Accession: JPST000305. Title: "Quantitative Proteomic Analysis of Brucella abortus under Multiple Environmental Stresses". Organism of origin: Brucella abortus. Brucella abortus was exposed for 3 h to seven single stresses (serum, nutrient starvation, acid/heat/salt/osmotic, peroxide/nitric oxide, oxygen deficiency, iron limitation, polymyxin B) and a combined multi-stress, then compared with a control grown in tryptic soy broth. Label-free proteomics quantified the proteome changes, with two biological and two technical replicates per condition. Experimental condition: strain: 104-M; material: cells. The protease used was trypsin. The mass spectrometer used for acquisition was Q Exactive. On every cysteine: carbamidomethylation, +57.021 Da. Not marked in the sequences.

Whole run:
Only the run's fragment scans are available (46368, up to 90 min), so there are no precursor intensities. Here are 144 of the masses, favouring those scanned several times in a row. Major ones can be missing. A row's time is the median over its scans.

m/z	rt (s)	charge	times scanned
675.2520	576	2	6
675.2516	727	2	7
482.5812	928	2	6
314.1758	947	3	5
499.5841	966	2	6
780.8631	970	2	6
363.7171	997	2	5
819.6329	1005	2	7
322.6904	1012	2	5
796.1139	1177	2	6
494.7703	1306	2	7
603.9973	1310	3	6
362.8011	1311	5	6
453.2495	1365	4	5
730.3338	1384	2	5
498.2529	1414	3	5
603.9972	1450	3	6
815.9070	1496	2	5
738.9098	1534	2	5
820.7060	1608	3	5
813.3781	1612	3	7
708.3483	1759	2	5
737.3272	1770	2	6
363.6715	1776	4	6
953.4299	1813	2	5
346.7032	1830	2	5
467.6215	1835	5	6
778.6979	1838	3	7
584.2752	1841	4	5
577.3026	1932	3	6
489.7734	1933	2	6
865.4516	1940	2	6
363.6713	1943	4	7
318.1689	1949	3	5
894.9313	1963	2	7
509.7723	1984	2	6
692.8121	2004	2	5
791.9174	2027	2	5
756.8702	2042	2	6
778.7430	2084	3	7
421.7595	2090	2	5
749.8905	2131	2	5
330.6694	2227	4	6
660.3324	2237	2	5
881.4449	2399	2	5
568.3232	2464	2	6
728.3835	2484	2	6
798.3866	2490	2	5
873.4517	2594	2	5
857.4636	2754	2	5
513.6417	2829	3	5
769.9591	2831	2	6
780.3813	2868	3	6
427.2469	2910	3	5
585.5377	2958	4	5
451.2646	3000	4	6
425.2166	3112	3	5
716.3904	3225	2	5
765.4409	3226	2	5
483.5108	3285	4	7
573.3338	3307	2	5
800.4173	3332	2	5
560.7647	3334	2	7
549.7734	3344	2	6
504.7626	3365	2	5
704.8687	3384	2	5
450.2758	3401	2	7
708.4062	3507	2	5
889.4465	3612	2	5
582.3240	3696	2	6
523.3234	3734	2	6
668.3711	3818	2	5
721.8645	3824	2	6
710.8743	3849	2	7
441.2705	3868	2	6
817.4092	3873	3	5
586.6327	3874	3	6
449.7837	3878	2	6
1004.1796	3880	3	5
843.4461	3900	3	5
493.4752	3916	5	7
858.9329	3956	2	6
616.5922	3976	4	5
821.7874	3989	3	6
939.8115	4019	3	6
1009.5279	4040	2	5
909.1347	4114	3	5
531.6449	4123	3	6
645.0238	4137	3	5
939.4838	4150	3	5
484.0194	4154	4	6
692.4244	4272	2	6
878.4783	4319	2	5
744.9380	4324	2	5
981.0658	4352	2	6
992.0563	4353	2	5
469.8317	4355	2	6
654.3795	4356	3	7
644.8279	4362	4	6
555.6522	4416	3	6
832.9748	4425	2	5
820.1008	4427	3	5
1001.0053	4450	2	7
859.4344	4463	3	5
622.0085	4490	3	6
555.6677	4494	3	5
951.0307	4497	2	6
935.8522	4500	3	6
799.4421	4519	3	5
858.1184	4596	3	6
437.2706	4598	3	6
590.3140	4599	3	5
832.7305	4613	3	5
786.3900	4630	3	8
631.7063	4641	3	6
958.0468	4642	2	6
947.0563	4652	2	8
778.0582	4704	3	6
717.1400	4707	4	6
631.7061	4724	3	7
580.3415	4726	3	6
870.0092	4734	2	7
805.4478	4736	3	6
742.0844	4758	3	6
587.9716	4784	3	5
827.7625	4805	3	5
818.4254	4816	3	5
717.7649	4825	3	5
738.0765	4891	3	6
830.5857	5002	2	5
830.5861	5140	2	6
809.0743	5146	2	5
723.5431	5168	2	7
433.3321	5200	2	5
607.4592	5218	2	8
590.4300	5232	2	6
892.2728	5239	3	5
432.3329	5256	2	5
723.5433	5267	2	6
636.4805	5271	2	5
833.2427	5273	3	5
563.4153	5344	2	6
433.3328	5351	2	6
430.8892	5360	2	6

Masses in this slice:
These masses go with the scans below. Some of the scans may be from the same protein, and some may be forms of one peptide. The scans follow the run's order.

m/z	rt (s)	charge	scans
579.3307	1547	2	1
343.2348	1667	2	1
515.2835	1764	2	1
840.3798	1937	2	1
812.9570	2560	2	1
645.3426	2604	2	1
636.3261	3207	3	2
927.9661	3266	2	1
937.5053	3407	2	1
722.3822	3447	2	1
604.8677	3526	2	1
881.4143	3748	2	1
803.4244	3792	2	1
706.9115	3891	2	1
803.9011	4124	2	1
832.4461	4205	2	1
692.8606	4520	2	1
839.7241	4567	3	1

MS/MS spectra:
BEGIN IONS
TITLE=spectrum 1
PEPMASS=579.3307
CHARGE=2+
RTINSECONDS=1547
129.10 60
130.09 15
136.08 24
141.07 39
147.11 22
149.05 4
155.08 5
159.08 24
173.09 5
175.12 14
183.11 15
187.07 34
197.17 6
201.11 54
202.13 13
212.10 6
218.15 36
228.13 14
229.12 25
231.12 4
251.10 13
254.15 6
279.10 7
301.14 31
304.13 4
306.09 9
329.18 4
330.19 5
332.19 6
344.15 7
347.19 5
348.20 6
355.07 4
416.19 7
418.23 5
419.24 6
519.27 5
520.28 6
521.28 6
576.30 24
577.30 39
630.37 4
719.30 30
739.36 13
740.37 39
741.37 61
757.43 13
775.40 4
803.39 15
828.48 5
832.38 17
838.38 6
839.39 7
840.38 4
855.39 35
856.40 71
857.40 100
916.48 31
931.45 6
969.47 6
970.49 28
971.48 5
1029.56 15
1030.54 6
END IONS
Candidates, best first:
* KLIEDNLGQK - fairly high
Interpreted peaks: 147.11 is y1 | 332.19 is y3 | 803.39 is y7 | 916.48 is y8 | 1029.56 is y9 | 129.10 is y1-H2O | 130.09 is y1-NH3 | 348.20 is b6-H2O(2+)

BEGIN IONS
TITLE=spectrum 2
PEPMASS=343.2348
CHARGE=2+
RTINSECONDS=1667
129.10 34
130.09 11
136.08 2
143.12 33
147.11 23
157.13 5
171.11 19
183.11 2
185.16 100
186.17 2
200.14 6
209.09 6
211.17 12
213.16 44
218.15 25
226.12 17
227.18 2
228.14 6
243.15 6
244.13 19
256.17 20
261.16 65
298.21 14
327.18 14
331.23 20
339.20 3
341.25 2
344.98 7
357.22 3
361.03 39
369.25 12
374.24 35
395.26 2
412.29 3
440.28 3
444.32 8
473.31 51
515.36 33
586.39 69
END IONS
Candidates, best first:
* VAALLAK - high
Interpreted peaks: 147.11 is y1 | 218.15 is y2 | 331.23 is y3 | 444.32 is y4 | 515.36 is y5 | 586.39 is y6 | 171.11 is b2 | 129.10 is y1-H2O | 130.09 is y1-NH3 | 200.14 is y2-H2O | 143.12 is a2 | 256.17 is int(AAL) | 298.21 is int(ALL) | 369.25 is int(AALL)

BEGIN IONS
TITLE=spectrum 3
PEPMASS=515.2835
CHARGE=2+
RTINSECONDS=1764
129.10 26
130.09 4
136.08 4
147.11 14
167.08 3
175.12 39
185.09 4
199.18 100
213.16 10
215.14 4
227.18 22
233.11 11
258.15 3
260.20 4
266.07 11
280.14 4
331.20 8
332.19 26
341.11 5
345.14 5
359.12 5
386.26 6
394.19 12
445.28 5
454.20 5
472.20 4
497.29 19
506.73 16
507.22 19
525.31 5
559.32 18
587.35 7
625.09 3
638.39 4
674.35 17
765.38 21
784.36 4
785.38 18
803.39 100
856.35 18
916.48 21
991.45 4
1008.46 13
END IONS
Against scan 1, this peptide measures about 128.09 Da lighter. Shared peaks include scan 1's y1, y3, y7 and y8.
Candidates, best first:
* LIEDNLGQK - high
Interpreted peaks: 147.11 is y1 | 332.19 is y3 | 445.28 is y4 | 559.32 is y5 | 674.35 is y6 | 803.39 is y7 | 916.48 is y8 | 227.18 is b2 | 129.10 is y1-H2O | 130.09 is y1-NH3 | 258.15 is y2-NH3 | 785.38 is y7-H2O | 199.18 is a2 | 341.11 is int(EDN-H2O) | 359.12 is int(EDN) | 472.20 is int(IEDN)

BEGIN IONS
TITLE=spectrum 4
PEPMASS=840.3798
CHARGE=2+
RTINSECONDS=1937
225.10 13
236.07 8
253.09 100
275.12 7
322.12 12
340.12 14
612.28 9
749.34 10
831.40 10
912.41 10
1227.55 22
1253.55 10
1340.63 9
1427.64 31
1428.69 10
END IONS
Candidates, best first:
* DHSIDTVYHCAAYK - fairly high
Interpreted peaks: 612.28 is y5 | 749.34 is y6 | 912.41 is y7 | 1227.55 is y10 | 1340.63 is y11 | 1427.64 is y12 | 253.09 is b2 | 340.12 is b3 | 322.12 is b3-H2O | 225.10 is a2

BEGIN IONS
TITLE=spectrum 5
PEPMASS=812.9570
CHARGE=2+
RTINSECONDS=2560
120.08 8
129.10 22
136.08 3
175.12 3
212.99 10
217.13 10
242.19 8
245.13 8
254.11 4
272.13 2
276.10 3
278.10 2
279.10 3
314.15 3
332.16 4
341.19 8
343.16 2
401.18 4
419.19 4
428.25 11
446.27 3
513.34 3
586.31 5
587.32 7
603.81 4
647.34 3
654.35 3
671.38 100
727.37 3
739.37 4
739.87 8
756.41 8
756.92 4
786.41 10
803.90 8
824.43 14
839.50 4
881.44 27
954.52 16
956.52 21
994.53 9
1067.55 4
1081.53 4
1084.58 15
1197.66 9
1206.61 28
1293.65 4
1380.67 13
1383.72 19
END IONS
Candidates, best first:
* LKGEIQGIDPGAGLTR - high
Interpreted peaks: 175.12 is y1 | 446.27 is y4 | 671.38 is y7 | 786.41 is y8 | 956.52 is y10 | 1084.58 is y11 | 1197.66 is y12 | 1383.72 is y14 | 756.41 is y15(2+) | 242.19 is b2 | 428.25 is b4 | 839.50 is b8 | 954.52 is b9 | 654.35 is y7-NH3 | 1067.55 is y11-NH3
Likely also present: FPSSPDIGPGLTDHGK (2+), giving 245.13 is b2 | 332.16 is b3 | 341.19 is y3 | 419.19 is b4 | 727.37 is y7 | 824.43 is y8 | 881.44 is y9 | 994.53 is y10 | 1206.61 is y12 | 1293.65 is y13

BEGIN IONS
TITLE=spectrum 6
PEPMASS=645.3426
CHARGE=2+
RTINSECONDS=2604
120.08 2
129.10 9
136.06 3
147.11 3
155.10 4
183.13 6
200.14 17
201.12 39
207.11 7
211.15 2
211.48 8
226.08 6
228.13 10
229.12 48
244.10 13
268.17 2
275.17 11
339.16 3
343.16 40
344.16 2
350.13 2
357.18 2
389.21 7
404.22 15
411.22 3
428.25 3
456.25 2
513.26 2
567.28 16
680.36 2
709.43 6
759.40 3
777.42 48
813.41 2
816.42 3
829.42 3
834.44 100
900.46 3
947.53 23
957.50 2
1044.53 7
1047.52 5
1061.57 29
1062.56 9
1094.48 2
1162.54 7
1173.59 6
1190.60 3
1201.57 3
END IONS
Candidates, best first:
* VENLGPLYEGAK - high
Interpreted peaks: 147.11 is y1 | 275.17 is y3 | 404.22 is y4 | 567.28 is y5 | 680.36 is y6 | 777.42 is y7 | 389.21 is y7(2+) | 834.44 is y8 | 947.53 is y9 | 1061.57 is y10 | 1190.60 is y11 | 229.12 is b2 | 343.16 is b3 | 456.25 is b4 | 513.26 is b5 | 129.10 is y1-H2O | 200.14 is y2-H2O | 759.40 is y7-H2O | 816.42 is y8-H2O | 1044.53 is y10-NH3 | 1173.59 is y11-NH3 | 201.12 is a2 | 428.25 is a4 | 211.15 is int(PL) | 228.13 is int(NL) | 268.17 is int(LGP) | 350.13 is int(YEG) | 357.18 is int(ENL)

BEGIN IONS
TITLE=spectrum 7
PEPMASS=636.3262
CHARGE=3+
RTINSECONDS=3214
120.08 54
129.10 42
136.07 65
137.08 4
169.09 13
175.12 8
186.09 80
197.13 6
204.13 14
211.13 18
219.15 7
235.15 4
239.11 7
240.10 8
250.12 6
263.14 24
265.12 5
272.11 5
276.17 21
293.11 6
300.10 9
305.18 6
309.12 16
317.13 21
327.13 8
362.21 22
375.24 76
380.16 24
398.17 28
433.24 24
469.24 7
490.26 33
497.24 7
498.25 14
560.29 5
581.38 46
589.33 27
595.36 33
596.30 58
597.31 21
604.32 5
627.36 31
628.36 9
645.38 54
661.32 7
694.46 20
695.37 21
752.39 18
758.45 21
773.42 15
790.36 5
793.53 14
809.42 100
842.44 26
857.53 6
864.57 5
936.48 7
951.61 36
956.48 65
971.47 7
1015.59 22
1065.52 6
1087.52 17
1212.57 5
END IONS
Candidates, best first: unknown

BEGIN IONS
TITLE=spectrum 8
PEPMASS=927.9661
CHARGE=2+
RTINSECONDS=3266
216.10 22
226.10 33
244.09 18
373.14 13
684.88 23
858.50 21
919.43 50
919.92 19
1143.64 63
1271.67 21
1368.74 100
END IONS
Candidates, best first:
* NEENPQGDIAIEVTGIR - fairly high
Interpreted peaks: 858.50 is y8 | 1143.64 is y11 | 1368.74 is y13 | 684.88 is y13(2+) | 244.09 is b2 | 373.14 is b3 | 216.10 is a2

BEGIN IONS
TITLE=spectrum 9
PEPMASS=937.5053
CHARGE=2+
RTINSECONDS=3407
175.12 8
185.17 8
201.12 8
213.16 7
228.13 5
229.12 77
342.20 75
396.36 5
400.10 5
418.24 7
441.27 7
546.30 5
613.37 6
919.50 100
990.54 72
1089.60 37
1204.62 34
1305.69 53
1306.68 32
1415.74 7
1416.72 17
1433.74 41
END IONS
Candidates, best first:
* VELVQTDVAPLYQGVSR - high
Interpreted peaks: 175.12 is y1 | 418.24 is y4 | 546.30 is y5 | 919.50 is y8 | 990.54 is y9 | 1089.60 is y10 | 1204.62 is y11 | 1305.69 is y12 | 1433.74 is y13 | 229.12 is b2 | 342.20 is b3 | 441.27 is b4 | 1415.74 is y13-H2O | 1416.72 is y13-NH3 | 201.12 is a2 | 185.17 is int(LV-CO) | 213.16 is int(LV) | 228.13 is int(VQ)

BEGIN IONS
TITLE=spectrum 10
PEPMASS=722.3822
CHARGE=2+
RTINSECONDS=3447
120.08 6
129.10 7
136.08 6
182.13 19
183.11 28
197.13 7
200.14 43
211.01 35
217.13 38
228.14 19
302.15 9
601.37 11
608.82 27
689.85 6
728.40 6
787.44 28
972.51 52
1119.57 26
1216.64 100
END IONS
Candidates, best first:
* QVPFGQADALLER - fairly high
Interpreted peaks: 601.37 is y5 | 787.44 is y7 | 972.51 is y9 | 1119.57 is y10 | 1216.64 is y11 | 608.82 is y11(2+) | 228.14 is b2 | 200.14 is a2 | 197.13 is int(VP) | 302.15 is int(PFG) | 120.08 is imm F

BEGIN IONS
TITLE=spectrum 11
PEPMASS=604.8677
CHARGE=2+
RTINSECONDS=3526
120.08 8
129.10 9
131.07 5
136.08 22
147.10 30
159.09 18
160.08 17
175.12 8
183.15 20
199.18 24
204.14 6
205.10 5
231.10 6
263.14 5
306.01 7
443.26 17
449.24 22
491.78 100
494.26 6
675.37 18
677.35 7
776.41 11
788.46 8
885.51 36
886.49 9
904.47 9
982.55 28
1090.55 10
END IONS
Candidates, best first:
* ILPPIADLTAGK - fairly high
Interpreted peaks: 204.14 is y2 | 675.37 is y7 | 788.46 is y8 | 885.51 is y9 | 443.26 is y9(2+) | 982.55 is y10 | 491.78 is y10(2+) | 129.10 is y1-H2O | 199.18 is a2 | 494.26 is int(PPIAD)

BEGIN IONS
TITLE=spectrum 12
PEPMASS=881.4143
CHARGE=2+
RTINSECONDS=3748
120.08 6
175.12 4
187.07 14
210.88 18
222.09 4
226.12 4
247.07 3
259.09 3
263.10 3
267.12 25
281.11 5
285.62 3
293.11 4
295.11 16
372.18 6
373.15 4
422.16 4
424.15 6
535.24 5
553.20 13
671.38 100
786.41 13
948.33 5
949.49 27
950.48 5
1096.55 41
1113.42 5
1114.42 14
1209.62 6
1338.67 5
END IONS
Candidates, best first:
* MYEELFYDPSLAQR - high
Interpreted peaks: 175.12 is y1 | 671.38 is y6 | 786.41 is y7 | 949.49 is y8 | 1096.55 is y9 | 1209.62 is y10 | 1338.67 is y11 | 295.11 is b2 | 424.15 is b3 | 553.20 is b4 | 267.12 is a2 | 259.09 is int(EE) | 293.11 is int(YE) | 372.18 is int(EEL) | 422.16 is int(YEE) | 535.24 is int(YEEL) | 120.08 is imm F

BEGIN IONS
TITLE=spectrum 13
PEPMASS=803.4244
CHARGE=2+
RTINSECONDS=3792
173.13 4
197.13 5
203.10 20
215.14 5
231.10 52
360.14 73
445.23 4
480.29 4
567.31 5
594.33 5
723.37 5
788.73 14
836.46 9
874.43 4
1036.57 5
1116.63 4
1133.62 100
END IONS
Candidates, best first:
* TEEIPSLIENYGIK - high
Interpreted peaks: 594.33 is y5 | 723.37 is y6 | 836.46 is y7 | 1036.57 is y9 | 1133.62 is y10 | 567.31 is y10(2+) | 231.10 is b2 | 360.14 is b3 | 203.10 is a2

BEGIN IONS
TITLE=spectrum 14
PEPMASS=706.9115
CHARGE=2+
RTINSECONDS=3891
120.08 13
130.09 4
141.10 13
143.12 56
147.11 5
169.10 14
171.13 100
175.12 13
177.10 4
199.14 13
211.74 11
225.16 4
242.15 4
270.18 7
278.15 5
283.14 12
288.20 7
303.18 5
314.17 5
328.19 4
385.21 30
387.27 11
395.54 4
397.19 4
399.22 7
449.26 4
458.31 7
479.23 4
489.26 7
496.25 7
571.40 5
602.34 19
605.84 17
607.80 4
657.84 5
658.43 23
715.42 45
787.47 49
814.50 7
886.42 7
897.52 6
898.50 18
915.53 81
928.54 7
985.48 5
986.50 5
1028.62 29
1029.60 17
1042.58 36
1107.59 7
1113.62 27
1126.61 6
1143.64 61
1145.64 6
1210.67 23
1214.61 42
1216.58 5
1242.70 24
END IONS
Candidates, best first:
* AVVDIQESLAVLR - high
Interpreted peaks: 175.12 is y1 | 288.20 is y2 | 387.27 is y3 | 458.31 is y4 | 571.40 is y5 | 658.43 is y6 | 787.47 is y7 | 915.53 is y8 | 1028.62 is y9 | 1143.64 is y10 | 1242.70 is y11 | 270.18 is b3 | 385.21 is b4 | 897.52 is y8-H2O | 898.50 is y8-NH3 | 449.26 is y8-H2O(2+) | 1126.61 is y10-NH3 | 143.12 is a2 | 199.14 is int(VV) | 242.15 is int(IQ) | 314.17 is int(VVD) | 328.19 is int(VDI)
Likely also present: GFPANNVLLWGAR (2+), giving 303.18 is y3 | 489.26 is y4 | 602.34 is y5 | 715.42 is y6 | 814.50 is y7 | 928.54 is y8 | 1042.58 is y9 | 1113.62 is y10 | 1210.67 is y11

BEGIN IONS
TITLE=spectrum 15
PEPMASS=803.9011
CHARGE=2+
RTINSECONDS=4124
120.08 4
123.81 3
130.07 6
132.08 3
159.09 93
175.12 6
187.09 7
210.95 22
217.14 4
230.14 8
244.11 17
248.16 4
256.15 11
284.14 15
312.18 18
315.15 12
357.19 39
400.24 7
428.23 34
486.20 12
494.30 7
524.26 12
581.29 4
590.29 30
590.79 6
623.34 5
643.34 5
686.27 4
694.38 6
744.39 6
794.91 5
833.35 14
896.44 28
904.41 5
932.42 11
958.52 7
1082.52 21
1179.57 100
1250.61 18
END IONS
Candidates, best first:
* IGWAPWSDAEFVTK - high
Interpreted peaks: 248.16 is y2 | 494.30 is y4 | 623.34 is y5 | 694.38 is y6 | 896.44 is y8 | 1082.52 is y9 | 1179.57 is y10 | 590.29 is y10(2+) | 1250.61 is y11 | 357.19 is b3 | 428.23 is b4 | 581.29 is y10-H2O(2+) | 400.24 is a4 | 794.91 is p-H2O(2+) | 244.11 is int(GW) | 256.15 is int(PW-CO) | 284.14 is int(PW) | 315.15 is int(GWA) | 486.20 is int(PWSD) | 120.08 is imm F | 159.09 is imm W

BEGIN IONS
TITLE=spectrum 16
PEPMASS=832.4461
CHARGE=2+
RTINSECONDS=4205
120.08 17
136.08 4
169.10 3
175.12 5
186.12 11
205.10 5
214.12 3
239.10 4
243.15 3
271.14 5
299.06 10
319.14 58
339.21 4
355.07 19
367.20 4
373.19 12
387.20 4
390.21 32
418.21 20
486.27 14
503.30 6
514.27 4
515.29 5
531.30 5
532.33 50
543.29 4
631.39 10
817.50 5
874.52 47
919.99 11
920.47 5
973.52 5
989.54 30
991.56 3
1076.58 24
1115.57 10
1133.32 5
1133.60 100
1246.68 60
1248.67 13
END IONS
Candidates, best first:
* FGNVLGSN[Deamidated]GSVVPLFR - high
Interpreted peaks: 175.12 is y1 | 532.33 is y4 | 631.39 is y5 | 817.50 is y7 | 874.52 is y8 | 989.54 is y9 | 1076.58 is y10 | 1133.60 is y11 | 1246.68 is y12 | 205.10 is b2 | 319.14 is b3 | 418.21 is b4 | 531.30 is b5 | 515.29 is y4-NH3 | 486.27 is y9-H2O(2+) | 514.27 is b5-NH3 | 390.21 is a4 | 503.30 is a5 | 186.12 is int(NV-CO) | 214.12 is int(NV) | 271.14 is int(GNV) | 120.08 is imm F

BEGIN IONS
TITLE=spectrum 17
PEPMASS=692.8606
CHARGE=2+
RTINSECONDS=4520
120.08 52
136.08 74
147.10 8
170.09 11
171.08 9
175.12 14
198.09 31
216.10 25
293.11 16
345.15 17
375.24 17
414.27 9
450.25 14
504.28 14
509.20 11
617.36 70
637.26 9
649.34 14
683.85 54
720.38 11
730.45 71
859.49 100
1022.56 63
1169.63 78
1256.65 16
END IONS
Candidates, best first:
* QSFYEILESLR - high
Interpreted peaks: 175.12 is y1 | 375.24 is y3 | 504.28 is y4 | 617.36 is y5 | 730.45 is y6 | 859.49 is y7 | 1022.56 is y8 | 1169.63 is y9 | 1256.65 is y10 | 216.10 is b2 | 198.09 is b2-H2O | 345.15 is b3-H2O | 509.20 is b4-NH3 | 637.26 is b5-H2O | 683.85 is p-H2O(2+) | 293.11 is int(YE) | 120.08 is imm F | 136.08 is imm Y

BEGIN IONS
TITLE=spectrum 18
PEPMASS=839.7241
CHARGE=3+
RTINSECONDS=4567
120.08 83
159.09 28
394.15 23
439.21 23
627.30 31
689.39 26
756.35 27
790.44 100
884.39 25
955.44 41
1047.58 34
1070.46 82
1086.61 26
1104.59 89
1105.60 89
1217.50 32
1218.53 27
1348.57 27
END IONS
Candidates, best first:
* MSIPINELEAAMFDAQETSYEK - fairly high
Interpreted peaks: 439.21 is y3 | 627.30 is y5 | 756.35 is y6 | 884.39 is y7 | 955.44 is y8 | 1070.46 is y9 | 1348.57 is y11 | 120.08 is imm F
Likely also present: VGDWVVAVGNPFGLGGTVTSGIVSAR (3+), giving 689.39 is y7 | 790.44 is y8 | 1047.58 is y11 | 1104.59 is y12

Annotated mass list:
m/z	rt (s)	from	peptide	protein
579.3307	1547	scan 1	KLIEDNLGQK	Glycine betaine/L-proline ABC transporter, periplasmic glycine betaine-binding protein, hypothetical (Q578M1)
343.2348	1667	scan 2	VAALLAK	Glycine betaine/L-proline ABC transporter, periplasmic glycine betaine-binding protein, hypothetical (Q578M1)
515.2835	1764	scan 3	LIEDNLGQK	Glycine betaine/L-proline ABC transporter, periplasmic glycine betaine-binding protein, hypothetical (Q578M1)
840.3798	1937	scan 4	DHSIDTVYHCAAYK	Hypothetical epimerase/dehydratase (Q57EL3)
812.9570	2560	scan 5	LKGEIQGIDPGAGLTR	Glycine betaine/L-proline ABC transporter, periplasmic glycine betaine-binding protein, hypothetical (Q578M1)
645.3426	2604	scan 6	VENLGPLYEGAK	Glycine betaine/L-proline ABC transporter, periplasmic glycine betaine-binding protein, hypothetical (Q578M1)
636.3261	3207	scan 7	unknown	-
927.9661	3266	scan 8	NEENPQGDIAIEVTGIR	Hypothetical epimerase/dehydratase (Q57EL3)
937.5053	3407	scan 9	VELVQTDVAPLYQGVSR	Glycine betaine/L-proline ABC transporter, periplasmic glycine betaine-binding protein, hypothetical (Q578M1)
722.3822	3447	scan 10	QVPFGQADALLER	nosF
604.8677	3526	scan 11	ILPPIADLTAGK	Hypothetical epimerase/dehydratase (Q57EL3)
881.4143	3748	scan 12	MYEELFYDPSLAQR	Hypothetical epimerase/dehydratase (Q57EL3)
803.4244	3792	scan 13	TEEIPSLIENYGIK	Hypothetical epimerase/dehydratase (Q57EL3)
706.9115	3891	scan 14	AVVDIQESLAVLR	Hypothetical epimerase/dehydratase (Q57EL3)
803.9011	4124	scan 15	IGWAPWSDAEFVTK	Glycine betaine/L-proline ABC transporter, periplasmic glycine betaine-binding protein, hypothetical (Q578M1)
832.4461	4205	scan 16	FGNVLGSN[Deamidated]GSVVPLFR	Hypothetical epimerase/dehydratase (Q57EL3)
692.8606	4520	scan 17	QSFYEILESLR	nosF
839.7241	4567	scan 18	MSIPINELEAAMFDAQETSYEK	Glycine betaine/L-proline ABC transporter, periplasmic glycine betaine-binding protein, hypothetical (Q578M1)

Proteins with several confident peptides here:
- Scans 1, 2, 3, 5, 6, 9, 15 and 18: 8 peptides of Glycine betaine/L-proline ABC transporter, periplasmic glycine betaine-binding protein, hypothetical (BruAb2_0494, Q578M1). These scans cover residues 33-46, 50-76, 102-113, 142-157 and 241-269 of its 288 residues.
- Scans 4, 8, 11, 12, 13, 14 and 16: 7 peptides of Hypothetical epimerase/dehydratase (BruAb1_0532, Q57EL3). These scans cover residues 201-214, 244-255, 360-373, 455-470, 540-556, 561-574 and 589-601 of its 622 residues.
- Scans 10 and 17: 2 peptides of Copper ABC transporter, ATP-binding protein (nosF, Q576Z4). These scans cover residues 112-124 and 174-184 of its 316 residues.